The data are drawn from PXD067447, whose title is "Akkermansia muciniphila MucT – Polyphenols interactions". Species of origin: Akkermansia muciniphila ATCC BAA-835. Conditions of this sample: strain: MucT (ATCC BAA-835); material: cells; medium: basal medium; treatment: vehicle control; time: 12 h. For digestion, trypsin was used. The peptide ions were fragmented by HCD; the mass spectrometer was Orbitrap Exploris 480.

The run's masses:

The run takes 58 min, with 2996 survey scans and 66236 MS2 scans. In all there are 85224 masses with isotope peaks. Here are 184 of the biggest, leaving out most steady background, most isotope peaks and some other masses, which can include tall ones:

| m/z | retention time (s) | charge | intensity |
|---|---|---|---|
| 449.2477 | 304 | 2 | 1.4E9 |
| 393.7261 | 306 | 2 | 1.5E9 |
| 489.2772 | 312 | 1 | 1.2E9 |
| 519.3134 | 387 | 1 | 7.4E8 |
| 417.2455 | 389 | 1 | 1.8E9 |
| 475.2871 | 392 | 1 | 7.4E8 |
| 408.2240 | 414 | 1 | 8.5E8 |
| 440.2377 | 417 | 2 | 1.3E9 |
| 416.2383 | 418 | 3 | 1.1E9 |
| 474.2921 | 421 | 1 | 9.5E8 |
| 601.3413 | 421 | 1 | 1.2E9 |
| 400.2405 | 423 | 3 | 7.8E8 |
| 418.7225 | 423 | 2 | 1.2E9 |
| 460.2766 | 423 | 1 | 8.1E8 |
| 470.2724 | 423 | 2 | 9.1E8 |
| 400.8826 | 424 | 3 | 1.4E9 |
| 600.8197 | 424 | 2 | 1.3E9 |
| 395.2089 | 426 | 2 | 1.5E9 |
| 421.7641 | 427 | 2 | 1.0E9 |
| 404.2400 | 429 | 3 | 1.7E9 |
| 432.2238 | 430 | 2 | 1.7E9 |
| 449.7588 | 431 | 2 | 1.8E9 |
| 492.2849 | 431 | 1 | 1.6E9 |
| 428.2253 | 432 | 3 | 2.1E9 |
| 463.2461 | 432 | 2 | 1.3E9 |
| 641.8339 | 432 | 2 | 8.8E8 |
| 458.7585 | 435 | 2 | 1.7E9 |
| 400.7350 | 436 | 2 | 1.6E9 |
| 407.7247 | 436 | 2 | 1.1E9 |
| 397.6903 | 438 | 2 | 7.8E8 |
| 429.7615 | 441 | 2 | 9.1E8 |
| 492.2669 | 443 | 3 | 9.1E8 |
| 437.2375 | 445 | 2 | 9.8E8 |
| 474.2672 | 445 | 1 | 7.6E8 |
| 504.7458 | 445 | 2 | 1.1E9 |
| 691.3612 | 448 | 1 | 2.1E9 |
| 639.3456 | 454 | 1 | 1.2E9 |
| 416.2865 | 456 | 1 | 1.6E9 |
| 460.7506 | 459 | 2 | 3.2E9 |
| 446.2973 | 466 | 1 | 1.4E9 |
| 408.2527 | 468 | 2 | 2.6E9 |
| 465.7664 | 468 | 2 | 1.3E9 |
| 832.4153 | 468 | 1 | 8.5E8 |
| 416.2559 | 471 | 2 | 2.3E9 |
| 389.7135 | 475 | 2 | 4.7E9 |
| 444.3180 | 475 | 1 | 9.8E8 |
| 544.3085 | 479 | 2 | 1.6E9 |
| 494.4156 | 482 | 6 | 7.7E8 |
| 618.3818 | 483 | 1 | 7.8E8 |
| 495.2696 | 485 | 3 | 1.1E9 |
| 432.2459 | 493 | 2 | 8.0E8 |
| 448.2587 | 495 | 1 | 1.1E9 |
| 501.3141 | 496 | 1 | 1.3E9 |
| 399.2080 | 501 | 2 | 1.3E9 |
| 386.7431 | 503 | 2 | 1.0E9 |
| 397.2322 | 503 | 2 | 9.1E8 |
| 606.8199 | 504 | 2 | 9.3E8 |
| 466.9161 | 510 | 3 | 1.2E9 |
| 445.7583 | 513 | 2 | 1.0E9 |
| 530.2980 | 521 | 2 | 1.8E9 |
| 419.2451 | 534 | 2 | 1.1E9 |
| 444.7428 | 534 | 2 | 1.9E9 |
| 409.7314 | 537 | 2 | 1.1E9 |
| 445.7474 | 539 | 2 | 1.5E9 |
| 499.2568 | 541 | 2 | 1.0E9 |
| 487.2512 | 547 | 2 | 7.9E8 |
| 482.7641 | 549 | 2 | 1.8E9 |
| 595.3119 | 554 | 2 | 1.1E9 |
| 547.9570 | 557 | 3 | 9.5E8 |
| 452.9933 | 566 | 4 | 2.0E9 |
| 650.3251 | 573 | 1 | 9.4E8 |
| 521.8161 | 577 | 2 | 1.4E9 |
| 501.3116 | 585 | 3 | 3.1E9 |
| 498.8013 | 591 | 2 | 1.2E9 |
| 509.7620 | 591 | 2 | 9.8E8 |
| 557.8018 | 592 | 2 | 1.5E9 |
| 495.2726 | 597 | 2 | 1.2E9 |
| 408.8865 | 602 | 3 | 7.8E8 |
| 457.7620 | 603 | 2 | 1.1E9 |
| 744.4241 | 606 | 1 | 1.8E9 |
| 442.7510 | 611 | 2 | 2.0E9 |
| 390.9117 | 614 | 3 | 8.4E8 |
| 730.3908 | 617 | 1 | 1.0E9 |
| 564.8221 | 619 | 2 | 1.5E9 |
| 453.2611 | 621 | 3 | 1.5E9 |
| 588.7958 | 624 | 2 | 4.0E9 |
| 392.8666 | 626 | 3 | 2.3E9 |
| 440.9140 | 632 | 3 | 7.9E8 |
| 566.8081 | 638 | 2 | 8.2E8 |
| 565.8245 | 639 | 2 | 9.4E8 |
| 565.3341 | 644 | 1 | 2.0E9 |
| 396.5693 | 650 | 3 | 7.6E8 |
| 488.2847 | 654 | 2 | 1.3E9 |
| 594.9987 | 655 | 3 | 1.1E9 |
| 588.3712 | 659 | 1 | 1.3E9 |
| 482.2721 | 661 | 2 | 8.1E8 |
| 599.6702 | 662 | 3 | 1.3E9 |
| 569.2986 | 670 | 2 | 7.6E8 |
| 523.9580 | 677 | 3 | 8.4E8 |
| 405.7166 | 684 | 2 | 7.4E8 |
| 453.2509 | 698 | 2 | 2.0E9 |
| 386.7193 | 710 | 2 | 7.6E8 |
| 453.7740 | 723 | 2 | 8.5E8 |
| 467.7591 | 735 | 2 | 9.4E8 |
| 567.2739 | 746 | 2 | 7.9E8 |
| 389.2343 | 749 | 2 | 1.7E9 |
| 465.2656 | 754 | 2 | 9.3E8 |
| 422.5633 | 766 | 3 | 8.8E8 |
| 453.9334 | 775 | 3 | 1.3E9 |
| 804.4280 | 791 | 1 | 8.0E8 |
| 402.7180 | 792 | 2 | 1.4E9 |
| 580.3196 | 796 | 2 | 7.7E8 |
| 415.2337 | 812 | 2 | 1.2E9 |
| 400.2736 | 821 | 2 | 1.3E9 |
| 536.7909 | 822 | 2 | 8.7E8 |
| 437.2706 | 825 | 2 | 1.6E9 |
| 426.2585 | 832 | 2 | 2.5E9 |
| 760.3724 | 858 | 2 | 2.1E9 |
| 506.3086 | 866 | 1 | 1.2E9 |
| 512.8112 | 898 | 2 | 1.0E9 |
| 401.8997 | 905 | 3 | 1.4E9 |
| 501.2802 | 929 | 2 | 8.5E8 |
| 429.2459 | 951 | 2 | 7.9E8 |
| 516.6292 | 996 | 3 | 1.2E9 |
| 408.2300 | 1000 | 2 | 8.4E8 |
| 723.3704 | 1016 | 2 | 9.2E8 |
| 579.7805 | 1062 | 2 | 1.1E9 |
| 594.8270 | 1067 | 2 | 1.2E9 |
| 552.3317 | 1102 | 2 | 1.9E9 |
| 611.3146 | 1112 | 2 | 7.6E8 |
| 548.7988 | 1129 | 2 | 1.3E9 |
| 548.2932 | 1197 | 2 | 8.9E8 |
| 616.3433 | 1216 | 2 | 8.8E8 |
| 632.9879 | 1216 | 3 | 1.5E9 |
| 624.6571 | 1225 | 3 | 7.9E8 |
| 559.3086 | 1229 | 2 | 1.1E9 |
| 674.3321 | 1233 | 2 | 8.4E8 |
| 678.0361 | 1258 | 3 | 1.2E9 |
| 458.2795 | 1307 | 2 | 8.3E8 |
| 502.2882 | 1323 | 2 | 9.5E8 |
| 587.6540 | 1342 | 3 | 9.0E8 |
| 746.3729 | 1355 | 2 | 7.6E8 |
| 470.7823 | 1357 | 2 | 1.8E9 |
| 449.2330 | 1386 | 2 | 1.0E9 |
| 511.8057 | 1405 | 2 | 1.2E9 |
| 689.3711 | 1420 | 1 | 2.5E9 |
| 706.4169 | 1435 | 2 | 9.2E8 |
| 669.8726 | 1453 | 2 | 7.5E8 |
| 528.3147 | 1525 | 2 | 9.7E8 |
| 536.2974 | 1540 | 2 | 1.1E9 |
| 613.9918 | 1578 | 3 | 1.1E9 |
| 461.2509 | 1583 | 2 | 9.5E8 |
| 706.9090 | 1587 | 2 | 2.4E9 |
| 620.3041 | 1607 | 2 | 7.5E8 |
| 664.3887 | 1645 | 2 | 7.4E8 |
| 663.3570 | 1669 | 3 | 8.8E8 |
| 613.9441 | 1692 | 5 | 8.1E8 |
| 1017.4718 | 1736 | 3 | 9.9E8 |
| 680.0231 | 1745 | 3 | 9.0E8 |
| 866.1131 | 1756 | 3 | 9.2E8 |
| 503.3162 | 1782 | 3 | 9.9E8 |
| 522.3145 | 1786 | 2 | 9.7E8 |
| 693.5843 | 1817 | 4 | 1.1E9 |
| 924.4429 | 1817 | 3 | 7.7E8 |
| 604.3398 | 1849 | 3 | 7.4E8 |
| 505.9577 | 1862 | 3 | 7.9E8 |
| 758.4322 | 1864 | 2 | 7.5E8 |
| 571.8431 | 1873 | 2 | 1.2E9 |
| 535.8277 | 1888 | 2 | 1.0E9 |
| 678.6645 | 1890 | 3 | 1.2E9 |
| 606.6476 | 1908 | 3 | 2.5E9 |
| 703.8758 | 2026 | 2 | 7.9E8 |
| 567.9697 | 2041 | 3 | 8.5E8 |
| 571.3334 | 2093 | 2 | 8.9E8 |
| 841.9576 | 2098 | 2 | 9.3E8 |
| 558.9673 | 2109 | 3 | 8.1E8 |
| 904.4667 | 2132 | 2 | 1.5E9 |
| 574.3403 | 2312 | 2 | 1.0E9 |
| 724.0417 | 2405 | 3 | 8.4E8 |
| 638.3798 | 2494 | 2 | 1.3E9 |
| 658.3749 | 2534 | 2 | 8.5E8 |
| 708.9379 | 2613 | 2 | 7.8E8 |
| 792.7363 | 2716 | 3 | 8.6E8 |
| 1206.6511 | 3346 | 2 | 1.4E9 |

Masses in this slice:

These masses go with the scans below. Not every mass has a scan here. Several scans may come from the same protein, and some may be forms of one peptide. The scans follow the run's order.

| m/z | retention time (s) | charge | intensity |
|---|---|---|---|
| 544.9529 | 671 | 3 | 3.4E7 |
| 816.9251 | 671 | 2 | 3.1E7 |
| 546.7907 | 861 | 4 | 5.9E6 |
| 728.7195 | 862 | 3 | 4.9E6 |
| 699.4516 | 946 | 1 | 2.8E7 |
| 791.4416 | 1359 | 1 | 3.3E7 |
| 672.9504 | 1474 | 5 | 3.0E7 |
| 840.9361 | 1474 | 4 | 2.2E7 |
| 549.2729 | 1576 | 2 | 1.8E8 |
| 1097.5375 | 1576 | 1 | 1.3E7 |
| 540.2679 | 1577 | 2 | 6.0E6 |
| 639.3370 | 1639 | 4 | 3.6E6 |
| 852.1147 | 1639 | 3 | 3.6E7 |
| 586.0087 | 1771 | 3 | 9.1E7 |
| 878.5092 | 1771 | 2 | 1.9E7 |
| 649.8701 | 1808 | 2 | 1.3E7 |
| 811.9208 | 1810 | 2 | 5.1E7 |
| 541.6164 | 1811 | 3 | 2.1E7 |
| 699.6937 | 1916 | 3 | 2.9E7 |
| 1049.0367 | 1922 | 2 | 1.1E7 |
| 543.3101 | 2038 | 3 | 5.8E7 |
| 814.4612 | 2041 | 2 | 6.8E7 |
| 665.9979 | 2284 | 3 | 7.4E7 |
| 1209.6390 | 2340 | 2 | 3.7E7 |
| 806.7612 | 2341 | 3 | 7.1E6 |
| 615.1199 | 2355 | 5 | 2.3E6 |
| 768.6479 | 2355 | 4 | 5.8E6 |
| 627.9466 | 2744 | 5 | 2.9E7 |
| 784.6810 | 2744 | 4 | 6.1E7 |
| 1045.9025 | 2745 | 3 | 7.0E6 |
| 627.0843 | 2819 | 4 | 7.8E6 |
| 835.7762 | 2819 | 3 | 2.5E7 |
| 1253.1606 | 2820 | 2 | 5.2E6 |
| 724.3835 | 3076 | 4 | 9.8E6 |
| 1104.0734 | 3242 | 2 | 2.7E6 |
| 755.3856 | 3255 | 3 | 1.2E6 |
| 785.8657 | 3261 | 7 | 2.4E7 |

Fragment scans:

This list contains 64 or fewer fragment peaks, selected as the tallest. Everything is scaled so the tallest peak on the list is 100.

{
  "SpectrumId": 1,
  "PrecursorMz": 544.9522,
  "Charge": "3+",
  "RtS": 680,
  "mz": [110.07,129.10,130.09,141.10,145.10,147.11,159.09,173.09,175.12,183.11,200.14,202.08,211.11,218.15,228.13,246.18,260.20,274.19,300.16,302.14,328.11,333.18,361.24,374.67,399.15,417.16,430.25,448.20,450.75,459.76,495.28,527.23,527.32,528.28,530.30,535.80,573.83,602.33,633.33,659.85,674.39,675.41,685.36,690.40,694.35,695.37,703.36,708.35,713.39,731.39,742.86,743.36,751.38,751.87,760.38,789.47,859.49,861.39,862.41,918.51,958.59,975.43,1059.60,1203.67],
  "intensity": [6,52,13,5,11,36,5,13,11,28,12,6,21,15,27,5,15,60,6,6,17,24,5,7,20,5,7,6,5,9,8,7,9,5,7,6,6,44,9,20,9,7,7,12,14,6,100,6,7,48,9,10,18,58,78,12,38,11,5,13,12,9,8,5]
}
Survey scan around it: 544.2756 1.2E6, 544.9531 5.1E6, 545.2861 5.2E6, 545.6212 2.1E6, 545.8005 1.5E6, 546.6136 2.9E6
Peak assignments:
129.10: y1-H2O
130.09: y1-NH3
147.11: y1
200.14: a2
202.08: NS internal
211.11: b2-NH3
228.13: b2
260.20: y2
361.24: y3
430.25: y8^2
527.32: y5-H2O
530.30: y10^2
573.83: y11^2
602.33: y12^2
659.85: y13^2
694.35: y14-H2O^2
703.36: y14^2
713.39: y7-H2O
731.39: y7
751.38: y15-H2O^2
751.87: y15-NH3^2
760.38: y15^2
859.49: y8
1059.60: y10
Candidate peptides: {"LNSDGSTVKGEPSTLK": "almost certain, 99%"}
Protein: Verru_Chthon cassette protein A (Amuc_0172, B2ULX2)

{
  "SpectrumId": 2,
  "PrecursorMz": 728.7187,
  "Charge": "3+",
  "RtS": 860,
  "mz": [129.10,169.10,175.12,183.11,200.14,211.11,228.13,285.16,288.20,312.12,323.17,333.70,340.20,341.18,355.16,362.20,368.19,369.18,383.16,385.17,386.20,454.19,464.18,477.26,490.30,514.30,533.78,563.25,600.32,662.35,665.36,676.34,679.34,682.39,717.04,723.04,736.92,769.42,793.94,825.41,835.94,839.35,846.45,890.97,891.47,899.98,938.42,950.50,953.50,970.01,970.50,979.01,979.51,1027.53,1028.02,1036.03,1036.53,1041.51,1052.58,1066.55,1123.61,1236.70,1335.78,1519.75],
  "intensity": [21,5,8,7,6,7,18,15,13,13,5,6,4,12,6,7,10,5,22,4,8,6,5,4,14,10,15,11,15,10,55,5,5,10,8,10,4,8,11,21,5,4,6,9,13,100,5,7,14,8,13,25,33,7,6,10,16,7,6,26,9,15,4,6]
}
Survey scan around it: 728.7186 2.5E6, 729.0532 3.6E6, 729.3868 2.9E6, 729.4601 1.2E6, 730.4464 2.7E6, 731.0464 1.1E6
Peak assignments:
129.10: y1-H2O
200.14: a2
211.11: b2-NH3
228.13: b2
285.16: b3
362.20: y4
368.19: b4-H2O
369.18: b4-NH3
386.20: b4
477.26: y9^2
490.30: y5
563.25: PDNHV internal
662.35: y7
676.34: PDNHVL internal
723.04: precursor-NH3^3
736.92: y14^2
793.94: y15^2
825.41: y8
890.97: y17-H2O^2
891.47: y17-NH3^2
899.98: y17^2
950.50: y18^2
953.50: y9
970.01: y19-H2O^2
970.50: y19-NH3^2
979.01: y19^2
979.51: y19^2 M+1
1036.03: y20^2
1036.53: y20^2 M+1
1052.58: y10
1123.61: y11
1236.70: y12
Candidate peptides: {"LNGTPDNHVLAVKYGDKGASK": "almost certain, 99%"}
Protein: Verru_Chthon cassette protein A (Amuc_0172, B2ULX2)

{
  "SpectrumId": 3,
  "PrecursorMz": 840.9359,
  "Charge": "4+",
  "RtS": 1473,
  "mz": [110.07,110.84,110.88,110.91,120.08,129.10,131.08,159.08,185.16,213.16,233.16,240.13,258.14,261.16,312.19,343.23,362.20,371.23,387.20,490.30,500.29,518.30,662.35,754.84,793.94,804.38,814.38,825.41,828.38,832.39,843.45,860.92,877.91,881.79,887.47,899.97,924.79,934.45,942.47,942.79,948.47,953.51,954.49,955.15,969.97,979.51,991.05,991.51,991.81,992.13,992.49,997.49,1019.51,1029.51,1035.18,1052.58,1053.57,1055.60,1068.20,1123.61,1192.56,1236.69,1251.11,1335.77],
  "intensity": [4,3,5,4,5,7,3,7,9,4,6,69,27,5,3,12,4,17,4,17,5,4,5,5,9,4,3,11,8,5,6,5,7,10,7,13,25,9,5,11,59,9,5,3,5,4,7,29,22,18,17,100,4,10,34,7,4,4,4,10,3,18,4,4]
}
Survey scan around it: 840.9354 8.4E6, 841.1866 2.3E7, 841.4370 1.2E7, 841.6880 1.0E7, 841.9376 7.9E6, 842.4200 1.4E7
Against scan 2, this peptide measures about 1176.58 Da heavier. Recurring here: that scan's y7, y8, y9, y10, y11, y12, y15^2 and y17^2.
Peak assignments:
110.07: imm. H
120.08: imm. F
129.10: y1-H2O
131.08: a2
159.08: b2
185.16: VI-CO internal
213.16: VI internal
233.16: IF-CO internal
240.13: b3-H2O
258.14: b3
261.16: IF internal
343.23: a4
362.20: y4
371.23: b4
490.30: y5
500.29: b5-H2O
518.30: b5
662.35: y7
793.94: y15^2
825.41: y8
843.45: y24^3
881.79: y25^3
899.97: y17^2
924.79: y26^3
934.45: b9
948.47: y27^3
953.51: y9
997.49: y28^3
1019.51: b29^3
1035.18: y29^3
1052.58: y10
1068.20: y30^3
1123.61: y11
1236.69: y12
1335.77: y13
Candidate peptides: {"ASVIFAEDTSRLNGTPDNHVLAVKYGDKGASK": "almost certain, 99%"}
Protein: Verru_Chthon cassette protein A (Amuc_0172, B2ULX2)

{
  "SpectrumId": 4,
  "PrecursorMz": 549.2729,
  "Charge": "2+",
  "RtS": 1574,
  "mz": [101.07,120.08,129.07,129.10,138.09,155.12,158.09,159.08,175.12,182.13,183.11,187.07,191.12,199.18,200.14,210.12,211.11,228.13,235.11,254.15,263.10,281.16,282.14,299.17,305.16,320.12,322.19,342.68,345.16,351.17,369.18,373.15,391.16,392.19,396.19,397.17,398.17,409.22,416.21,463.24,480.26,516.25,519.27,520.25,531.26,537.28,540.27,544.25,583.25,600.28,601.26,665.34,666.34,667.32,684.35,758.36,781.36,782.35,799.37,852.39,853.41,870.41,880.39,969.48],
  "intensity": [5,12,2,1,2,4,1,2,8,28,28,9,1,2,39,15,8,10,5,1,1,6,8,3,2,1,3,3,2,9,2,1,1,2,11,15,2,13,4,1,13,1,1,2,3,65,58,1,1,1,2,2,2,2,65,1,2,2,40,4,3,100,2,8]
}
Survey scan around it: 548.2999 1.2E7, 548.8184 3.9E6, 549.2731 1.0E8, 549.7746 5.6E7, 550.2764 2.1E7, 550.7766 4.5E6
Peak assignments:
101.07: a1
120.08: imm. F
129.07: GA internal
158.09: y1-NH3
159.08: AS internal
175.12: y1
187.07: AD internal
200.14: a2
210.12: b2-H2O
211.11: b2-NH3
228.13: b2
235.11: SF internal
263.10: DF internal
281.16: b3-H2O
282.14: b3-NH3
299.17: b3
305.16: y2-NH3
320.12: DFG internal
322.19: y2
342.68: y6^2
391.16: ADFG internal
392.19: y3-NH3
396.19: b4-H2O
397.17: b4-NH3
409.22: y3
480.26: y4
519.27: y5-H2O
520.25: y5-NH3
537.28: y5
540.27: precursor-H2O^2
544.25: b5-NH3
600.28: b6-H2O
601.26: b6-NH3
666.34: y6-H2O
667.32: y6-NH3
684.35: y6
781.36: y7-H2O
782.35: y7-NH3
799.37: y7
852.39: y8-H2O
870.41: y8
969.48: y9
Candidate peptides: {"QVADFGASFR": "almost certain, 99%"}
Protein: Verru_Chthon cassette protein A (Amuc_0172, B2ULX2)

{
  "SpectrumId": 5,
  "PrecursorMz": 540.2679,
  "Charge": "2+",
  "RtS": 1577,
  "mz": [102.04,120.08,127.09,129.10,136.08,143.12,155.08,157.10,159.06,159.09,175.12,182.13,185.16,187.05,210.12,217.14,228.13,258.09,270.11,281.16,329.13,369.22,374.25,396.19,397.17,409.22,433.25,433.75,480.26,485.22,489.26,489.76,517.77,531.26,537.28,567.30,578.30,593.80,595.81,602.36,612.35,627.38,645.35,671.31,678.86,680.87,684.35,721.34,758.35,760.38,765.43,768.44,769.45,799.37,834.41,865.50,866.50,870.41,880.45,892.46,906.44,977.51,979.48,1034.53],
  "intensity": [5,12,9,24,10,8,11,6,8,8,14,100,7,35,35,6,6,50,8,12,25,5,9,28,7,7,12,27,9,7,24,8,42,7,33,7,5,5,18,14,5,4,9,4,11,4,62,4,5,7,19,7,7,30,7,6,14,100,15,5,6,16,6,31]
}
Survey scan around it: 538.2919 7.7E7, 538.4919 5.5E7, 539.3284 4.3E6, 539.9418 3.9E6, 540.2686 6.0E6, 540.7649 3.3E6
Peak assignments: none
Candidate peptides: no reliable match

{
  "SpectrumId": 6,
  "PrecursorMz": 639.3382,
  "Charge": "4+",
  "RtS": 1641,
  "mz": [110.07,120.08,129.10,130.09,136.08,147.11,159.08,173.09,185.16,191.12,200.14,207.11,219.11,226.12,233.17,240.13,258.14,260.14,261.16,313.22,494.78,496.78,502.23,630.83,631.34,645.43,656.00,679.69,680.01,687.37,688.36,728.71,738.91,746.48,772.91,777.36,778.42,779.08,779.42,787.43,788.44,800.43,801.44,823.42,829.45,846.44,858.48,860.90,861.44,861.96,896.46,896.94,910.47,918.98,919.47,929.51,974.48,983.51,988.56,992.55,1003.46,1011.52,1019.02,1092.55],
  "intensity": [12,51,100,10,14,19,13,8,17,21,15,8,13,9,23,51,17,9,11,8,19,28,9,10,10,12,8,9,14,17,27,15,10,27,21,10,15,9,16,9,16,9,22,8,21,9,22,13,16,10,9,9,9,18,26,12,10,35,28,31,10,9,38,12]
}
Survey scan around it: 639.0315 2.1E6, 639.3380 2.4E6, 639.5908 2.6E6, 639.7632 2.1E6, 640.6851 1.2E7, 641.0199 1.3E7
Relative to scan 3, this peptide measures about 806.39 Da lighter. Shared peaks include scan 3's b2 and b3. Shifted by that mass, divided by the ion's charge: that scan's y9 to 147.11 (y1 here), y17^2 to 496.78 (y9^2 here), y26^3 to 656.00 (y18^3 here), y28^3 to 728.71 (y20^3 here).
Peak assignments:
110.07: imm. H
120.08: imm. F
129.10: y1-H2O
130.09: y1-NH3
147.11: y1
159.08: b2
240.13: b3-H2O
258.14: b3
496.78: y9^2
656.00: y18^3
679.69: y19^3
728.71: y20^3
910.47: y17-NH3^2
918.98: y17^2
983.51: y18^2
992.55: y9
1019.02: y19^2
1092.55: y20^2
Candidate peptides: {"ASVIFAEDTSRLNGTPDNHVLAVK": "highly likely, 90%"}
Protein: Verru_Chthon cassette protein A (Amuc_0172, B2ULX2)

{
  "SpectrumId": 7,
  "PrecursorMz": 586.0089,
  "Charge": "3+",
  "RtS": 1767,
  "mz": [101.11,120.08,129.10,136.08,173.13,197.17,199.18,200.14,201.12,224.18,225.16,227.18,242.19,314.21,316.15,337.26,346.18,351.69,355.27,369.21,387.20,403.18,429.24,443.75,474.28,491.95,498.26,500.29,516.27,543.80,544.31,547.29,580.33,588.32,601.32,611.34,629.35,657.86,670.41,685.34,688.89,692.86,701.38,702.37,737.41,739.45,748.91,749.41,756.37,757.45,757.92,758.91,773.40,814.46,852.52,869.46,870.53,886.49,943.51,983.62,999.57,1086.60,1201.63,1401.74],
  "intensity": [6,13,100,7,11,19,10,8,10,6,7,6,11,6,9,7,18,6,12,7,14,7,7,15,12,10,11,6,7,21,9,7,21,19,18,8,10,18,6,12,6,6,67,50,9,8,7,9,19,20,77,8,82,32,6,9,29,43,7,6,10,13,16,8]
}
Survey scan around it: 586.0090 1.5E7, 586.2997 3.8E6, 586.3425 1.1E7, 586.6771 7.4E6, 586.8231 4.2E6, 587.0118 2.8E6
Peak assignments:
101.11: a1
173.13: IS-CO internal
199.18: LI-CO internal
201.12: IS internal
224.18: b2-H2O
225.16: b2-NH3
227.18: LI internal
242.19: b2
314.21: LIS internal
316.15: SLD internal
337.26: b3-H2O
346.18: y3
351.69: y6^2
355.27: b3
387.20: y7^2
403.18: SLDS internal
429.24: ISLD internal
443.75: y8^2
474.28: y4
500.29: y9^2
543.80: y10^2
580.33: precursor-NH3^3
588.32: y5
601.32: y11^2
657.86: y12^2
670.41: b6
685.34: y6-NH3
692.86: y13-NH3^2
701.38: y13^2
702.37: y6
748.91: y14-H2O^2
749.41: y14-NH3^2
756.37: y7-NH3
757.45: b7
757.92: y14^2
773.40: y7
814.46: y15^2
852.52: b8-H2O
869.46: y8-NH3
870.53: b8
886.49: y8
983.62: b9
999.57: y9
1086.60: y10
1201.63: y11
1401.74: y13
Candidate peptides: {"KLISLDSLLANNKNGR": "almost certain, 99%"}
Protein: Verru_Chthon cassette protein A (Amuc_0172, B2ULX2)

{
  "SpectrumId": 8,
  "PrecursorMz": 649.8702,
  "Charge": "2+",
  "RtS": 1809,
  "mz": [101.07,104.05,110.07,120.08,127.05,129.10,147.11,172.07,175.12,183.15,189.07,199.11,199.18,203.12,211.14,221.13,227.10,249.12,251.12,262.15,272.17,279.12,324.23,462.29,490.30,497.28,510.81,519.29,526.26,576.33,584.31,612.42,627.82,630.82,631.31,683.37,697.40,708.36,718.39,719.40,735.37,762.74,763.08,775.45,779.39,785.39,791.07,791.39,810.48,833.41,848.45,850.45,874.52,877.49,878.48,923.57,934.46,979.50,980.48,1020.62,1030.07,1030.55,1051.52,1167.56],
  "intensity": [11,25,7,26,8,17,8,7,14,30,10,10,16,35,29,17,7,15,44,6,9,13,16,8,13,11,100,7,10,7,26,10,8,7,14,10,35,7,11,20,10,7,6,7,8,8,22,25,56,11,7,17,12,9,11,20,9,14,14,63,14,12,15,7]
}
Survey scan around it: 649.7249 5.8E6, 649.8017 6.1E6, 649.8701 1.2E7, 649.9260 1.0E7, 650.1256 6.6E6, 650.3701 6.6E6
Peak assignments:
104.05: imm. M
110.07: imm. H
120.08: imm. F
129.10: y1-H2O
147.11: y1
183.15: PL-CO internal
211.14: PL internal
251.12: a2
279.12: b2
324.23: PLL internal
462.29: y8^2
497.28: y4
510.81: y9^2
576.33: y10^2
584.31: y5
697.40: y6
810.48: y7
923.57: y8
1020.62: y9
Candidate peptides: {"FMPLLLSHNVK": "almost certain, 99%"}
Protein: Verru_Chthon cassette protein A (Amuc_0172, B2ULX2)
Likely interfering peptide: GNTFAQIKTEDKDGYNAIQVAFDAQKESR [z=5] - b2 172.07, y1 175.12, y2 262.15, y4 519.29, y6 718.39, y7 833.41, y8 980.48, y9 1051.52

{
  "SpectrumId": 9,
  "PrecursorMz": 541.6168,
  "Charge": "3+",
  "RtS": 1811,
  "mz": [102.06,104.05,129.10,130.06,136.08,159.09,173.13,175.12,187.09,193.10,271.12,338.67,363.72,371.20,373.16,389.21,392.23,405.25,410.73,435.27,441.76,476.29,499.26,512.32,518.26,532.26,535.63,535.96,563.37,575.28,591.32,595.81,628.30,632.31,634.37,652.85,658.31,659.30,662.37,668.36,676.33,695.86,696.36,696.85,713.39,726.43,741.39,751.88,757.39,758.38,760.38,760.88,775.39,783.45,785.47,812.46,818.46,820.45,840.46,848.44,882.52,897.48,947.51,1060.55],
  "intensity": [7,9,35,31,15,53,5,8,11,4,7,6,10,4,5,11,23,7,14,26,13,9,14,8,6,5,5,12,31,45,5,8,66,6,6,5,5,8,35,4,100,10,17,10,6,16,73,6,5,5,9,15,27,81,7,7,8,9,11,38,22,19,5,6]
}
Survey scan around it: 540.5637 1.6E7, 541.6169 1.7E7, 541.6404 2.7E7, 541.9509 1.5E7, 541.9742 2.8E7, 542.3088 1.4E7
Peak assignments:
102.06: imm. E
129.10: y1-H2O
136.08: imm. Y
159.09: imm. W
338.67: y6^2
371.20: y3-H2O
389.21: y3
405.25: b3
476.29: b4
518.26: y4
575.28: y5
634.37: a5
658.31: y6-H2O
659.30: y6-NH3
662.37: b5
676.33: y6
757.39: y7-H2O
775.39: y7
820.45: a6
848.44: b6
947.51: b7
Candidate peptides: {"KYIAWWVTGENQK": "almost certain, 99%"}
Protein: Verru_Chthon cassette protein A (Amuc_0172, B2ULX2)
Likely interfering peptide: NRLDELVGYKFIR [z=3] - y1 175.12, y3 435.27, b4 499.26, y4 563.37, b5 628.30, y5 726.43, b6 741.39, y6 783.45, b7 840.46, y7 882.52, b8 897.48, b9 1060.55

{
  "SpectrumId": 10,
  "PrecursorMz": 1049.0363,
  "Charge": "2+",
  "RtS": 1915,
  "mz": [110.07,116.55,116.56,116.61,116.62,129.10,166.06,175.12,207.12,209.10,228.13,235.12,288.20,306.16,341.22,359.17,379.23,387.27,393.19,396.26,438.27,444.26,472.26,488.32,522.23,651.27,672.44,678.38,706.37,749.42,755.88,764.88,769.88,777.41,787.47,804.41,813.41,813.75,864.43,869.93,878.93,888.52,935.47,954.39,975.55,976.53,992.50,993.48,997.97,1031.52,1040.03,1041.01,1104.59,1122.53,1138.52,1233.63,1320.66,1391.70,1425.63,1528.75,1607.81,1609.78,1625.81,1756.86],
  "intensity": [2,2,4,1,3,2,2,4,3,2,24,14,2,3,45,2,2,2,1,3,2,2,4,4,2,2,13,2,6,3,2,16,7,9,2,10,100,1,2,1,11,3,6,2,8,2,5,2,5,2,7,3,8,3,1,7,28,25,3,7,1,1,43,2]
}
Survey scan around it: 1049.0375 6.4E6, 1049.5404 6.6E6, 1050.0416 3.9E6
Peak assignments:
110.07: imm. H
175.12: y1
207.12: PH-CO internal
209.10: HA internal
228.13: b2
235.12: PH internal
288.20: y2
306.16: PHA internal
341.22: b3
359.17: NLM internal
387.27: y3
393.19: PHAS internal
444.26: a4
472.26: b4
488.32: y4
522.23: PHASE internal
672.44: y6
678.38: a6
706.37: b6
755.88: y14-H2O^2
764.88: y14^2
777.41: b7
787.47: y7
804.41: y15-H2O^2
813.41: y15^2
864.43: b8
869.93: y16-H2O^2
878.93: y16^2
888.52: y8
935.47: y17^2
975.55: y9
992.50: y18^2
993.48: b9
1040.03: precursor-H2O^2
1104.59: y10
1122.53: b10
1233.63: y11
1320.66: y12
1391.70: y13
1425.63: b13
1528.75: y14
1607.81: y15-H2O
1625.81: y15
1756.86: y16
Candidate peptides: {"INLMPHASEESTDALTVLR": "almost certain, 99%"}
Protein: Verru_Chthon cassette protein A (Amuc_0172, B2ULX2)

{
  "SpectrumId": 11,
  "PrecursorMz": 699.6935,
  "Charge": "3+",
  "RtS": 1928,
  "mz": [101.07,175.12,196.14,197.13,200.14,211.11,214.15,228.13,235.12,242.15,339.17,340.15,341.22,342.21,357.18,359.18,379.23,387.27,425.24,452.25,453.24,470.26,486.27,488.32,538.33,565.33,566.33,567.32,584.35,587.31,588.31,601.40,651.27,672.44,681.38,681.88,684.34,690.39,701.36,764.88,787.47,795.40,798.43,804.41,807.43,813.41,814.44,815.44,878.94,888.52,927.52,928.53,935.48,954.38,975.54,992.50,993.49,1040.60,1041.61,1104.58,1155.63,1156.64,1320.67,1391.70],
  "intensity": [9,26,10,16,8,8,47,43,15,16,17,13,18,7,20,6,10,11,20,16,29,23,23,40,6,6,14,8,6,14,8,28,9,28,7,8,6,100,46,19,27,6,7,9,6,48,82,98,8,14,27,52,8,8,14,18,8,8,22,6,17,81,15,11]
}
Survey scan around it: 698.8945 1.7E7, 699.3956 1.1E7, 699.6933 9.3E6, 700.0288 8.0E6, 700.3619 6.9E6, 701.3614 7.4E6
Same neutral mass as scan 10, in a different charge state and at about the same time. The peaks in common include scan 10's y10, y12, y13, y14^2, y15^2, y16^2, y17^2 and y18^2.
Peak assignments:
175.12: y1
200.14: a2
211.11: b2-NH3
228.13: b2
341.22: b3
359.18: NLM internal
387.27: y3
488.32: y4
601.40: y5
651.27: PHASEE internal
672.44: y6
764.88: y14^2
787.47: y7
804.41: y15-H2O^2
813.41: y15^2
878.94: y16^2
888.52: y8
935.48: y17^2
975.54: y9
992.50: y18^2
993.49: b9
1104.58: y10
1320.67: y12
1391.70: y13
Candidate peptides: {"INLMPHASEESTDALTVLR": "almost certain, 99%"}
Protein: Verru_Chthon cassette protein A (Amuc_0172, B2ULX2)
Likely interfering peptide: QIDLIINTPVDR [z=2] - b2 242.15, b3 357.18, b4 470.26, y4 486.27, y5 587.31, y6 701.36, y7 814.44, y8 927.52, y10 1155.63

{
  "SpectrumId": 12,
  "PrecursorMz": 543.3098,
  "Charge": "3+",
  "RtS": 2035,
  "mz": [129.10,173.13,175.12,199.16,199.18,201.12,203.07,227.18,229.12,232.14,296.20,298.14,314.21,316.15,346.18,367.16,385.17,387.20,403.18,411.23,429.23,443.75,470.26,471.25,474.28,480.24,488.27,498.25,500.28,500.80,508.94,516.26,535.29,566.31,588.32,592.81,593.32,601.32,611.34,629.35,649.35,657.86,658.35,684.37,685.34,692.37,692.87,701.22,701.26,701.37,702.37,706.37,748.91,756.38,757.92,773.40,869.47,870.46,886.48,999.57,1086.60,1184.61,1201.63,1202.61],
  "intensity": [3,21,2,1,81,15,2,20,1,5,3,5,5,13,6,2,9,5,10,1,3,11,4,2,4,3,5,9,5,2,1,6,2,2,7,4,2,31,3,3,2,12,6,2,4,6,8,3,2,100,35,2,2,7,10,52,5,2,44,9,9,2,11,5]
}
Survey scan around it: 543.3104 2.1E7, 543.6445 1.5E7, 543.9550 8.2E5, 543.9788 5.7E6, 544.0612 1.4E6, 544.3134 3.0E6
Compared with scan 7, the neutral mass is about 128.10 Da lighter. The peaks in common include that scan's y9, y9^2, y10, y11, y11^2, y12^2, y13^2 and y14^2. Shifted by that mass: scan 7's b3 to 227.18 (b2 here), b7 to 629.35 (b6 here).
Peak assignments:
173.13: IS-CO internal
175.12: y1
199.18: a2
201.12: IS internal
203.07: DS internal
227.18: b2
229.12: LD internal
232.14: y2
296.20: b3-H2O
298.14: SLD-H2O internal
314.21: b3
316.15: SLD internal
346.18: y3
387.20: y7^2
403.18: SLDS internal
429.23: ISLD internal
443.75: y8^2
474.28: y4
500.28: y9^2
535.29: y10-NH3^2
588.32: y5
592.81: y11-NH3^2
601.32: y11^2
611.34: b6-H2O
629.35: b6
649.35: y12-NH3^2
657.86: y12^2
685.34: y6-NH3
692.37: y13-H2O^2
692.87: y13-NH3^2
701.37: y13^2
702.37: y6
748.91: y14-H2O^2
756.38: y7-NH3
757.92: y14^2
773.40: y7
886.48: y8
999.57: y9
1086.60: y10
1184.61: y11-NH3
1201.63: y11
Candidate peptides: {"LISLDSLLANNKNGR": "almost certain, 99%"}
Protein: Verru_Chthon cassette protein A (Amuc_0172, B2ULX2)

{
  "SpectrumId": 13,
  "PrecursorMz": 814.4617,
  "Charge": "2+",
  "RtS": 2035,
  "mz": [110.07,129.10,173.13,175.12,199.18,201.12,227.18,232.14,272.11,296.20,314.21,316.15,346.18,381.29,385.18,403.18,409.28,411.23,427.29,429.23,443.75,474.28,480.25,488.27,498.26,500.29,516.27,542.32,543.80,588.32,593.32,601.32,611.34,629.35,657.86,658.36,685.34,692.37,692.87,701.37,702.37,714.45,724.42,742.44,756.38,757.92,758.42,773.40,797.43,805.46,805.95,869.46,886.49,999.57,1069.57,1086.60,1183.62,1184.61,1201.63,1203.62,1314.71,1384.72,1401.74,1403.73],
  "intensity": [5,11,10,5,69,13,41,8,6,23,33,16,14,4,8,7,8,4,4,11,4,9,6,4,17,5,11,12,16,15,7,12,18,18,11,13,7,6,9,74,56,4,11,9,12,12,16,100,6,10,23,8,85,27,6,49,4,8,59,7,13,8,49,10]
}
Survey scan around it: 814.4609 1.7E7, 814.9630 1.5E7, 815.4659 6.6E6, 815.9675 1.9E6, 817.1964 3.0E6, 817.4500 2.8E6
The same neutral mass as scan 12, in a different charge state and at about the same time. Shared peaks include scan 12's y9, y9^2, y10, y11, y11^2, y12^2, y13^2 and y14^2.
Peak assignments:
173.13: IS-CO internal
175.12: y1
199.18: a2
201.12: IS internal
227.18: b2
232.14: y2
296.20: b3-H2O
314.21: b3
316.15: SLD internal
346.18: y3
403.18: SLDS internal
409.28: b4-H2O
427.29: b4
429.23: ISLD internal
443.75: y8^2
474.28: y4
500.29: y9^2
542.32: b5
543.80: y10^2
588.32: y5
601.32: y11^2
611.34: b6-H2O
629.35: b6
657.86: y12^2
658.36: y12^2 M+1
685.34: y6-NH3
692.37: y13-H2O^2
692.87: y13-NH3^2
701.37: y13^2
702.37: y6
724.42: b7-H2O
742.44: b7
756.38: y7-NH3
757.92: y14^2
758.42: y14^2 M+1
773.40: y7
805.46: precursor-H2O^2
805.95: precursor-NH3^2
869.46: y8-NH3
886.49: y8
999.57: y9
1069.57: y10-NH3
1086.60: y10
1183.62: y11-H2O
1184.61: y11-NH3
1201.63: y11
1314.71: y12
1384.72: y13-NH3
1401.74: y13
Candidate peptides: {"LISLDSLLANNKNGR": "almost certain, 99%"}
Protein: Verru_Chthon cassette protein A (Amuc_0172, B2ULX2)

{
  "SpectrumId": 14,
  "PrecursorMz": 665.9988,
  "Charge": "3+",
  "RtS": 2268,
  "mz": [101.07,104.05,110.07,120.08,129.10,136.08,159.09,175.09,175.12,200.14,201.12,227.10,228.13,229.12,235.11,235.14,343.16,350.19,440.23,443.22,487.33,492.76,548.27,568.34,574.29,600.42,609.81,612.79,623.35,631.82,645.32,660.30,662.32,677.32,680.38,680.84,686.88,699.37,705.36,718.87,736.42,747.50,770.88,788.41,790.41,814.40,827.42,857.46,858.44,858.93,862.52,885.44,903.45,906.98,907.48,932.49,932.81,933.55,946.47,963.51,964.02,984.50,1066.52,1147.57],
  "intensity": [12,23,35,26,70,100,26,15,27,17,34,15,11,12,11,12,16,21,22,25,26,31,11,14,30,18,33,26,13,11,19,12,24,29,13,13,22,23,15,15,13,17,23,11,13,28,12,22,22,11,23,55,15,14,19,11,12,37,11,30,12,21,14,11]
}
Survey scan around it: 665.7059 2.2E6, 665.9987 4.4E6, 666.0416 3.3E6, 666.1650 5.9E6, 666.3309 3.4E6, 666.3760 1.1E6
Peak assignments:
101.07: imm. Q
104.05: imm. M
120.08: imm. F
175.12: y1
201.12: a2
229.12: b2
343.16: b3
631.82: y10^2
660.30: y5-NH3
677.32: y5
705.36: y11^2
770.88: y12^2
790.41: y6
827.42: y13^2
Candidate peptides: {"DLNIMFSQEKLPEEFR": "almost certain, 99%"}
Protein: Verru_Chthon cassette protein A (Amuc_0172, B2ULX2)
Likely interfering peptide: APLNQVGPEGVADFLAIRK [z=3] - y4 487.33, y5 600.42, b6 623.35, b7 680.38, y7 862.52, y8 933.55

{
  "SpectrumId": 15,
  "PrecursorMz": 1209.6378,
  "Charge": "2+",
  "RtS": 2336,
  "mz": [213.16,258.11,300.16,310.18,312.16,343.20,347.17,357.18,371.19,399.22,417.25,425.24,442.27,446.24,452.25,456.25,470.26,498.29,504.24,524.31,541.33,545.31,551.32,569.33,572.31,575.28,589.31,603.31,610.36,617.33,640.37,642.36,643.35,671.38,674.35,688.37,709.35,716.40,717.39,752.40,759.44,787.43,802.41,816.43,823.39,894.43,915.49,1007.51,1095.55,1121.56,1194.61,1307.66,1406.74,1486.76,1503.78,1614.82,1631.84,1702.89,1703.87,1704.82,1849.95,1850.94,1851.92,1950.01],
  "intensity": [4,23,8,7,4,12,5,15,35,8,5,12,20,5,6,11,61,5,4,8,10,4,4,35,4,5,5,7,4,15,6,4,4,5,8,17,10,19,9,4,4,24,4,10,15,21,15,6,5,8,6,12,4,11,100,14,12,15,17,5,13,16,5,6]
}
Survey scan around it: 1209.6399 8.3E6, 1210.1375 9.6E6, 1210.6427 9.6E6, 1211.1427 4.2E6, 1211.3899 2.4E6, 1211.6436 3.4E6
Peak assignments:
213.16: IV internal
258.11: b3
300.16: GEI internal
310.18: y2
343.20: a4
347.17: FAQ internal
371.19: b4
399.22: GEIV internal
417.25: VVFA internal
442.27: a5
446.24: VFAQ internal
452.25: b5-H2O
470.26: b5
541.33: a6
551.32: b6-H2O
569.33: b6
610.36: PVVSNI internal
709.35: y6
716.40: b7
752.40: y14^2
759.44: a8
787.43: b8
816.43: y15^2
823.39: y7
894.43: y8
915.49: b9
1007.51: y9
1121.56: y10
1307.66: y12
1406.74: y13
1486.76: y14-NH3
1503.78: y14
1614.82: y15-NH3
1631.84: y15
1702.89: y16
1849.95: y17
1850.94: y17 M+1
Candidate peptides: {"AGEIVVFAQPVVSNIANGNEVYK": "almost certain, 99%"}
Protein: Verru_Chthon cassette protein A (Amuc_0172, B2ULX2)

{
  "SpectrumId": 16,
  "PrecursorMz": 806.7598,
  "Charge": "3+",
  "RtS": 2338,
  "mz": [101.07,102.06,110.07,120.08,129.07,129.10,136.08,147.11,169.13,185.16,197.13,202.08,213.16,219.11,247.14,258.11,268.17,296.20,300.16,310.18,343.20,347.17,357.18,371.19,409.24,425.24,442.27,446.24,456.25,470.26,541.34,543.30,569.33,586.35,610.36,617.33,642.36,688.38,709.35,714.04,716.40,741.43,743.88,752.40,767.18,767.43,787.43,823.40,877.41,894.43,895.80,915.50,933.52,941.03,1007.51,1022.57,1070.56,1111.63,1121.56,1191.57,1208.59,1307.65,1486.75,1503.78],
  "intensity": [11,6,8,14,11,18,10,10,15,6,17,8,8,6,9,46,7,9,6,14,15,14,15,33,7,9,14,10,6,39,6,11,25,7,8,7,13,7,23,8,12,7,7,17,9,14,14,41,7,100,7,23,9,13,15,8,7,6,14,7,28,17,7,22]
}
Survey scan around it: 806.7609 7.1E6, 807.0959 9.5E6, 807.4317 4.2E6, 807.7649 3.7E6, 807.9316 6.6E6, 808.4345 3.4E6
The same neutral mass as scan 15, in a different charge state and at about the same time. Shared peaks include scan 15's y6, y7, y8, y9, y10, y12, y14 and y14^2.
Peak assignments:
101.07: a2
102.06: imm. E
120.08: imm. F
129.07: b2
129.10: y1-H2O
136.08: imm. Y
147.11: y1
169.13: PV-CO internal
185.16: IV-CO internal
197.13: PV internal
202.08: SN internal
213.16: IV internal
219.11: FA internal
247.14: VF internal
258.11: b3
296.20: PVV internal
300.16: GEI internal
310.18: y2
343.20: a4
347.17: FAQ internal
371.19: b4
409.24: y3
442.27: a5
446.24: VFAQ internal
470.26: b5
569.33: b6
610.36: PVVSNI internal
709.35: y6
716.40: b7
743.88: y14-NH3^2
752.40: y14^2
787.43: b8
823.40: y7
877.41: y8-NH3
894.43: y8
915.50: b9
1007.51: y9
1121.56: y10
1191.57: y11-NH3
1208.59: y11
1307.65: y12
1486.75: y14-NH3
1503.78: y14
Candidate peptides: {"AGEIVVFAQPVVSNIANGNEVYK": "almost certain, 99%"}
Protein: Verru_Chthon cassette protein A (Amuc_0172, B2ULX2)

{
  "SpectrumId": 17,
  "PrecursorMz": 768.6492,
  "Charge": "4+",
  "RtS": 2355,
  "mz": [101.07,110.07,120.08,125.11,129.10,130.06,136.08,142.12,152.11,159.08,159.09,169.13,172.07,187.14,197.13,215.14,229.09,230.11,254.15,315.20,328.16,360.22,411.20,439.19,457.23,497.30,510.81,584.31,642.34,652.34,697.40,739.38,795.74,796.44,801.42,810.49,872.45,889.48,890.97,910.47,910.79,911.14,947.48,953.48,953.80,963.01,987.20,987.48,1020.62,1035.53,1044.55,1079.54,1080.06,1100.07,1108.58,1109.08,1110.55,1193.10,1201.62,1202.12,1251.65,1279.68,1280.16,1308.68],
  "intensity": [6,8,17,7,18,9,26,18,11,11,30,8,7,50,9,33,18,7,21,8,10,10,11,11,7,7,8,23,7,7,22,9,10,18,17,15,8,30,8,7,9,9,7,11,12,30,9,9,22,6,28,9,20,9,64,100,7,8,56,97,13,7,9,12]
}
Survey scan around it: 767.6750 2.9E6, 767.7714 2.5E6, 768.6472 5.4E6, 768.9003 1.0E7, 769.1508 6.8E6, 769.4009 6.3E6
Compared with scan 8, the neutral mass is about 1772.84 Da heavier. Recurring here: scan 8's y5, y6, y7, y9 and y9^2.
Peak assignments:
110.07: imm. H
120.08: imm. F
129.10: y1-H2O
136.08: imm. Y
159.08: TG internal
159.09: imm. W
172.07: NG internal
187.14: a2
197.13: b2-H2O
215.14: b2
229.09: NGG internal
230.11: TGA internal
254.15: b3-H2O
328.16: NGGV internal
360.22: y3
457.23: b5
510.81: y9^2
584.31: y5
642.34: y16^3
652.34: b8-H2O
697.40: y6
739.38: y19^3
796.44: y13^2
801.42: y20^3
810.49: y7
872.45: y23^3
889.48: y15^2
910.47: y24^3
963.01: y16^2
1020.62: y9
1035.53: y17-H2O^2
1044.55: y17^2
1080.06: y18^2
1100.07: y19-NH3^2
1108.58: y19^2
1109.08: y19^2 M+1
1193.10: y20-NH3^2
1201.62: y20^2
1202.12: y20^2 M+1
1279.68: y22^2
Candidate peptides: {"LTGANGGVWGAYFGEHRFMPLLLSHNVK": "almost certain, 99%"}
Protein: Verru_Chthon cassette protein A (Amuc_0172, B2ULX2)

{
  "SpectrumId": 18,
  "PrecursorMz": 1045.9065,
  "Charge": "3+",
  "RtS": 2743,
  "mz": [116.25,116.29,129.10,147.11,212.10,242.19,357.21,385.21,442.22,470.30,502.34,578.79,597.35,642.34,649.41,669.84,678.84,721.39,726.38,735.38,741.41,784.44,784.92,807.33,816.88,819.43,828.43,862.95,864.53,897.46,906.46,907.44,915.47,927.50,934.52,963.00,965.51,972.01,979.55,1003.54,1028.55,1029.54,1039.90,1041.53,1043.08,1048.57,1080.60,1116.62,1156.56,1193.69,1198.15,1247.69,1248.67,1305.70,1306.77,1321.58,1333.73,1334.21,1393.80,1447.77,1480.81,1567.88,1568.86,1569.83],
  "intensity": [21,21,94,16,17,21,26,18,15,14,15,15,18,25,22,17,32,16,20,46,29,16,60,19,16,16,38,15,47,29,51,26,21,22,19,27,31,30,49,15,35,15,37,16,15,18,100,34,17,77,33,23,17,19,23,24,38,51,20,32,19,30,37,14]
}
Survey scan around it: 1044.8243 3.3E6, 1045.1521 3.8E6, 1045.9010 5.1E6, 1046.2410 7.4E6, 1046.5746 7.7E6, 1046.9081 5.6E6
Peak assignments:
129.10: y1-H2O
147.11: y1
242.19: b2
357.21: b3
385.21: LGDV internal
470.30: b4
502.34: y5
578.79: b10^2
597.35: y11^2
642.34: b6
649.41: y6
669.84: b12-H2O^2
678.84: b12^2
726.38: b13-H2O^2
735.38: b13^2
741.41: b7
784.44: y15^2
784.92: b14^2
819.43: b15-H2O^2
828.43: b15^2
862.95: b16-H2O^2
864.53: y8
906.46: b17-H2O^2
915.47: b17^2
963.00: b18-H2O^2
965.51: y27^3
972.01: b18^2
979.55: y9
1028.55: b19^2
1039.90: precursor-H2O^3
1041.53: b9
1080.60: y10
1116.62: y21^2
1156.56: b10
1193.69: y11
1198.15: y22^2
1247.69: y23^2
1306.77: y12
1393.80: y13
1447.77: y27^2
1567.88: y15
1568.86: b14
Candidate peptides: {"LKDLGDVYHDISLVSSSLLTDSKFGGLKK": "almost certain, 99%"}
Protein: Verru_Chthon cassette protein A (Amuc_0172, B2ULX2)

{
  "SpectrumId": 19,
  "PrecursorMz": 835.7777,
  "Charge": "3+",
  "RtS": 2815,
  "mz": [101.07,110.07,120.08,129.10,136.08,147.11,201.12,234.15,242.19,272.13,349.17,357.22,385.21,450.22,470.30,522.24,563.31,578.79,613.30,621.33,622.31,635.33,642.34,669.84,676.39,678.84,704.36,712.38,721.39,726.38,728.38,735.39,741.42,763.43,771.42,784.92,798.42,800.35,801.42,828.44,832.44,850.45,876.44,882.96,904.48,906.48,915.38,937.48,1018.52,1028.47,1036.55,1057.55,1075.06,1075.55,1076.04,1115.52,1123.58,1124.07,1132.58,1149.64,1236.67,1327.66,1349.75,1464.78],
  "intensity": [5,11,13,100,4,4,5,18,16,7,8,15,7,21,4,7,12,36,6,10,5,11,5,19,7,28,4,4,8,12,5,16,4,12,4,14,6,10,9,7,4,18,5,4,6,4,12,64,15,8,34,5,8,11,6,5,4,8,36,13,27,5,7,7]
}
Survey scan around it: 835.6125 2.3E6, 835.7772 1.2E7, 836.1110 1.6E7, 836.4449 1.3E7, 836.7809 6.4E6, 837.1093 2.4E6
Against scan 18, the neutral mass is about 630.39 Da lighter. Recurring here: scan 18's b6, b7, b10^2, b12^2, b13^2, b14^2, b15^2 and y1. Shifted by that mass: that scan's y8 to 234.15 (y2 here), y9 to 349.17 (y3 here), y10 to 450.22 (y4 here), y11 to 563.31 (y5 here), y12 to 676.39 (y6 here).
Peak assignments:
110.07: imm. H
129.10: y1-H2O
136.08: imm. Y
147.11: y1
201.12: IS internal
234.15: y2
242.19: b2
272.13: GDV internal
349.17: y3
357.22: b3
385.21: LGDV internal
450.22: y4
470.30: b4
563.31: y5
578.79: b10^2
635.33: b11^2
642.34: b6
669.84: b12-H2O^2
676.39: y6
678.84: b12^2
726.38: b13-H2O^2
735.39: b13^2
741.42: b7
763.43: y7
784.92: b14^2
801.42: y15^2
828.44: b15^2
832.44: y8-H2O
850.45: y8
882.96: y16^2
904.48: b8
937.48: y9
1018.52: y19^2
1036.55: y10
1075.06: y20^2
1132.58: y21^2
1149.64: y11
1236.67: y12
1349.75: y13
1464.78: y14
Candidate peptides: {"LKDLGDVYHDISLVSSSLLTDSK": "almost certain, 99%"}
Protein: Verru_Chthon cassette protein A (Amuc_0172, B2ULX2)

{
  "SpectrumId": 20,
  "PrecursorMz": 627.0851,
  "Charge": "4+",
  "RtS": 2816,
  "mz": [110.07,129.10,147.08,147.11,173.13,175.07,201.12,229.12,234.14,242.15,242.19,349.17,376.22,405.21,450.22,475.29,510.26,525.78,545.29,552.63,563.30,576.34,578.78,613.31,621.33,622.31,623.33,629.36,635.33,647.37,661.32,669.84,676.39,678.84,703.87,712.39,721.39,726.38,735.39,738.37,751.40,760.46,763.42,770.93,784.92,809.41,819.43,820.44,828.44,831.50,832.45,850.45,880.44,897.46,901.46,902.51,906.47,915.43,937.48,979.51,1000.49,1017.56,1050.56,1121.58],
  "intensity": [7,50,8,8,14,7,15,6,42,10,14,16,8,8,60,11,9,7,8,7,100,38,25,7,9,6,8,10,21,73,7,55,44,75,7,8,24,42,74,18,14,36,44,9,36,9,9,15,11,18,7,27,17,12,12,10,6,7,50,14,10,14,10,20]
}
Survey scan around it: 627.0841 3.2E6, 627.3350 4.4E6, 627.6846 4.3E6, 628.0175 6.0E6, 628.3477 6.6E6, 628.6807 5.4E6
The same neutral mass as scan 19, at another charge and at about the same time. The peaks in common include that scan's y2, y3, y4, y5, y6, y7, y8 and y9.
Peak assignments:
110.07: imm. H
129.10: y1-H2O
147.08: SS-CO internal
147.11: y1
173.13: IS-CO internal
175.07: SS internal
201.12: IS internal
229.12: DL internal
234.14: y2
242.19: b2
349.17: y3
450.22: y4
545.29: y5-H2O
552.63: b15^3
563.30: y5
578.78: b10^2
635.33: b11^2
669.84: b12-H2O^2
676.39: y6
678.84: b12^2
726.38: b13-H2O^2
735.39: b13^2
763.42: y7
784.92: b14^2
819.43: b15-H2O^2
828.44: b15^2
850.45: y8
906.47: b17-H2O^2
937.48: y9
Candidate peptides: {"LKDLGDVYHDISLVSSSLLTDSK": "almost certain, 99%"}
Protein: Verru_Chthon cassette protein A (Amuc_0172, B2ULX2)
Likely interfering peptide: AGLPDSPILDAAIATVQTK [z=3] - b3 242.15, y3 376.22, y4 475.29, y5 576.34, y6 647.37, b8 751.40, y7 760.46, y8 831.50, b10 979.51, y10 1017.56, b12 1121.58

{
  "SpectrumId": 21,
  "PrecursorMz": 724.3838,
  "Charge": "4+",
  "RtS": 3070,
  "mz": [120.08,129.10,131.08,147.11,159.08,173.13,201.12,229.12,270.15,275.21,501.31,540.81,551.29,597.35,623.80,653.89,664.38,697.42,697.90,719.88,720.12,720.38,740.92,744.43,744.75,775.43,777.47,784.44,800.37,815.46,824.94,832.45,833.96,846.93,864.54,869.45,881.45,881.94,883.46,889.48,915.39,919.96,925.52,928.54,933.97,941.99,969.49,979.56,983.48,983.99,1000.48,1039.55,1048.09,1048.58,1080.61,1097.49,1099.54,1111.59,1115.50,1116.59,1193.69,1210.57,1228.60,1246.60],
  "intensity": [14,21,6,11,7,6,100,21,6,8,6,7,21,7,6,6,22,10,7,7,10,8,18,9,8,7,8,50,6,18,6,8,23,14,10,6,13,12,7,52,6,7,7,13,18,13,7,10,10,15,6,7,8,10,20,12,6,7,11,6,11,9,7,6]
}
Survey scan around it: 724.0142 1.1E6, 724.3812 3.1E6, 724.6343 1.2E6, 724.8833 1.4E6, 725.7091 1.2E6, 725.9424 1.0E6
Against scan 18, the neutral mass is about 241.19 Da lighter. Shared peaks include that scan's y1, y8, y9, y10, y11, y11^2 and y15^2. Moved by the same mass: scan 18's b10 to 915.39 (b8 here).
Peak assignments:
120.08: imm. F
129.10: y1-H2O
147.11: y1
201.12: a2
229.12: b2
275.21: y2
540.81: y10^2
597.35: y11^2
653.89: y12^2
697.42: y13^2
719.88: precursor-H2O^4
720.12: precursor-NH3^4
720.38: precursor-NH3^4 M+1
740.92: y14^2
744.75: y21^3
775.43: y15-H2O^2
784.44: y15^2
800.37: b7
833.96: y16^2
864.54: y8
889.48: y25^3
915.39: b8
925.52: y18-NH3^2
979.56: y9
1048.09: y20^2
1080.61: y10
1097.49: b10-H2O
1115.50: b10
1193.69: y11
1210.57: b11-H2O
1228.60: b11
Candidate peptides: {"DLGDVYHDISLVSSSLLTDSKFGGLKK": "almost certain, 99%"}
Protein: Verru_Chthon cassette protein A (Amuc_0172, B2ULX2)

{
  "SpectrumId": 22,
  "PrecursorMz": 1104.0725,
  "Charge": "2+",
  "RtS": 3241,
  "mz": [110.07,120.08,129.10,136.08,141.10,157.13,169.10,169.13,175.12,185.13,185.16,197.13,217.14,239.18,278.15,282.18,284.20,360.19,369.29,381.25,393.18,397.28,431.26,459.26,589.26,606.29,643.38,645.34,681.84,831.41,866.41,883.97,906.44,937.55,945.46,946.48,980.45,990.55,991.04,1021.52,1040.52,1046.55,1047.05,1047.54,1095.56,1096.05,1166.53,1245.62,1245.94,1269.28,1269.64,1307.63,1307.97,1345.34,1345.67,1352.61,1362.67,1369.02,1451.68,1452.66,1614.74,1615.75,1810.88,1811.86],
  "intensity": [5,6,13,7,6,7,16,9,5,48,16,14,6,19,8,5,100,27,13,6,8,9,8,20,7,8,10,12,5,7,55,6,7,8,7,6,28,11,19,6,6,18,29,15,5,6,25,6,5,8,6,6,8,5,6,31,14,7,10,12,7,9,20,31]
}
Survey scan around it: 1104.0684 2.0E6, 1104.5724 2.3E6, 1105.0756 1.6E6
Peak assignments:
129.10: y1-H2O
136.08: imm. Y
157.13: a2
169.13: PV-CO internal
185.13: b2
197.13: PV internal
278.15: y2
284.20: b3
360.19: PVY internal
369.29: a4
381.25: AVIP internal
393.18: y3
397.28: b4
459.26: PVYV internal
589.26: y5-NH3
606.29: y5
645.34: PVYVW internal
831.41: PVYVWW internal
866.41: y7
980.45: y8
1047.54: y17^2
1095.56: precursor-NH3^2
1166.53: y9
1352.61: y10
1451.68: y11
1614.74: y12
1615.75: y12 M+1
1810.88: y14
Candidate peptides: {"IAVIPVYVWWNPYNVDMK": "almost certain, 99%"}
Protein: Verru_Chthon cassette protein A (Amuc_0172, B2ULX2)

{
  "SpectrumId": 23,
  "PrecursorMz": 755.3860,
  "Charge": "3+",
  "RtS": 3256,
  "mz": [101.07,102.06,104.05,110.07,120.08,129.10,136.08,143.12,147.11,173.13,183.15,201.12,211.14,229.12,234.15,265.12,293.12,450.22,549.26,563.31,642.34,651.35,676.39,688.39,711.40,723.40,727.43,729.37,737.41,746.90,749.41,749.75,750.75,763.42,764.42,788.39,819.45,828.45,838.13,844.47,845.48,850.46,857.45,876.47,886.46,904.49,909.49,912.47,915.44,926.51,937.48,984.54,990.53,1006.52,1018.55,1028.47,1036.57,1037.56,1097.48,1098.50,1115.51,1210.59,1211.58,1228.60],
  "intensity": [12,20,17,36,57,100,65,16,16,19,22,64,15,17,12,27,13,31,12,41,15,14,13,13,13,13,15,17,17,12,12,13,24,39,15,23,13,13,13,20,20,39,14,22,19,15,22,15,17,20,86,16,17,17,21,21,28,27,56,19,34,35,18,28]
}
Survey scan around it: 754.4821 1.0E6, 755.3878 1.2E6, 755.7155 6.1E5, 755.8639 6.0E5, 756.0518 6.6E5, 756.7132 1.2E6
Compared with scan 19, the neutral mass is about 241.18 Da lighter. Recurring here: that scan's y2, y4, y5, y6, y7, y8, y9 and y10.
Peak assignments:
110.07: imm. H
129.10: y1-H2O
136.08: imm. Y
147.11: y1
201.12: a2
229.12: b2
234.15: y2
450.22: y4
563.31: y5
676.39: y6
763.42: y7
850.46: y8
937.48: y9
1018.55: y10-H2O
1028.47: b9
1036.57: y10
1097.48: b10-H2O
1115.51: b10
1210.59: b11-H2O
1228.60: b11
Candidate peptides: {"DLGDVYHDISLVSSSLLTDSK": "almost certain, 99%"}
Protein: Verru_Chthon cassette protein A (Amuc_0172, B2ULX2)

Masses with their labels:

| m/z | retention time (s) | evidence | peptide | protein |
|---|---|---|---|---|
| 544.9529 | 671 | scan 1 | LNSDGSTVKGEPSTLK | Verru_Chthon cassette protein A (B2ULX2) |
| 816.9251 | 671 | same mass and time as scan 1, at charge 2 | LNSDGSTVKGEPSTLK | Verru_Chthon cassette protein A (B2ULX2) |
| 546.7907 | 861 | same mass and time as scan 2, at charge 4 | LNGTPDNHVLAVKYGDKGASK | Verru_Chthon cassette protein A (B2ULX2) |
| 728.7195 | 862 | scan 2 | LNGTPDNHVLAVKYGDKGASK | Verru_Chthon cassette protein A (B2ULX2) |
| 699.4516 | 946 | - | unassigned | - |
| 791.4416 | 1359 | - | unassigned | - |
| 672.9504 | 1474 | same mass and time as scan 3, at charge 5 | ASVIFAEDTSRLNGTPDNHVLAVKYGDKGASK | Verru_Chthon cassette protein A (B2ULX2) |
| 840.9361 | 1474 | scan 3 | ASVIFAEDTSRLNGTPDNHVLAVKYGDKGASK | Verru_Chthon cassette protein A (B2ULX2) |
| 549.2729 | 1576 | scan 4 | QVADFGASFR | Verru_Chthon cassette protein A (B2ULX2) |
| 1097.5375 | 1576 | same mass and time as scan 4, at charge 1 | QVADFGASFR | Verru_Chthon cassette protein A (B2ULX2) |
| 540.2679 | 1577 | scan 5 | unassigned | - |
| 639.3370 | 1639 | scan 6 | ASVIFAEDTSRLNGTPDNHVLAVK | Verru_Chthon cassette protein A (B2ULX2) |
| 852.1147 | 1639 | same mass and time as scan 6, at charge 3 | ASVIFAEDTSRLNGTPDNHVLAVK | Verru_Chthon cassette protein A (B2ULX2) |
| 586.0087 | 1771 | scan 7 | KLISLDSLLANNKNGR | Verru_Chthon cassette protein A (B2ULX2) |
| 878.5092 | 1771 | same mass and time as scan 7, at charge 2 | KLISLDSLLANNKNGR | Verru_Chthon cassette protein A (B2ULX2) |
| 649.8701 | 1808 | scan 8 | FMPLLLSHNVK | Verru_Chthon cassette protein A (B2ULX2) |
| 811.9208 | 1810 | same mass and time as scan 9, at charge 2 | KYIAWWVTGENQK | Verru_Chthon cassette protein A (B2ULX2) |
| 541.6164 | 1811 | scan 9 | KYIAWWVTGENQK | Verru_Chthon cassette protein A (B2ULX2) |
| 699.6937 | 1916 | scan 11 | INLMPHASEESTDALTVLR | Verru_Chthon cassette protein A (B2ULX2) |
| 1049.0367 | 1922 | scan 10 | INLMPHASEESTDALTVLR | Verru_Chthon cassette protein A (B2ULX2) |
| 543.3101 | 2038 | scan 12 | LISLDSLLANNKNGR | Verru_Chthon cassette protein A (B2ULX2) |
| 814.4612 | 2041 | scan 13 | LISLDSLLANNKNGR | Verru_Chthon cassette protein A (B2ULX2) |
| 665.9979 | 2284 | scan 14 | DLNIMFSQEKLPEEFR | Verru_Chthon cassette protein A (B2ULX2) |
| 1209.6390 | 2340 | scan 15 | AGEIVVFAQPVVSNIANGNEVYK | Verru_Chthon cassette protein A (B2ULX2) |
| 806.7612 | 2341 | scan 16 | AGEIVVFAQPVVSNIANGNEVYK | Verru_Chthon cassette protein A (B2ULX2) |
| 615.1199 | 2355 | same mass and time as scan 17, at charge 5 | LTGANGGVWGAYFGEHRFMPLLLSHNVK | Verru_Chthon cassette protein A (B2ULX2) |
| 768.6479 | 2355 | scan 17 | LTGANGGVWGAYFGEHRFMPLLLSHNVK | Verru_Chthon cassette protein A (B2ULX2) |
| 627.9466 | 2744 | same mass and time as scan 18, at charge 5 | LKDLGDVYHDISLVSSSLLTDSKFGGLKK | Verru_Chthon cassette protein A (B2ULX2) |
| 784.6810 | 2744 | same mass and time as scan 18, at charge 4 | LKDLGDVYHDISLVSSSLLTDSKFGGLKK | Verru_Chthon cassette protein A (B2ULX2) |
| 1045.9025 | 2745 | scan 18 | LKDLGDVYHDISLVSSSLLTDSKFGGLKK | Verru_Chthon cassette protein A (B2ULX2) |
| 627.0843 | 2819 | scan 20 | LKDLGDVYHDISLVSSSLLTDSK | Verru_Chthon cassette protein A (B2ULX2) |
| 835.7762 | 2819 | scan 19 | LKDLGDVYHDISLVSSSLLTDSK | Verru_Chthon cassette protein A (B2ULX2) |
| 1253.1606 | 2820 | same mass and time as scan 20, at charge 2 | LKDLGDVYHDISLVSSSLLTDSK | Verru_Chthon cassette protein A (B2ULX2) |
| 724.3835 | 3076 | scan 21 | DLGDVYHDISLVSSSLLTDSKFGGLKK | Verru_Chthon cassette protein A (B2ULX2) |
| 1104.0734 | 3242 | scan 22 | IAVIPVYVWWNPYNVDMK | Verru_Chthon cassette protein A (B2ULX2) |
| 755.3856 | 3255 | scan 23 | DLGDVYHDISLVSSSLLTDSK | Verru_Chthon cassette protein A (B2ULX2) |
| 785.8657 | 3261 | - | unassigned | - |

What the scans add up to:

- Scans 1, 2, 3, 4, 6, 7, 8, 9, 10, 11, 12, 13, 14, 15, 16, 17, 18, 19, 20, 21, 22 and 23: 18 peptides of Verru_Chthon cassette protein A (Amuc_0172, B2ULX2). These scans cover residues 216-228, 231-249, 281-341, 457-502, 533-542, 547-585 and 640-671 of its 1299 residues.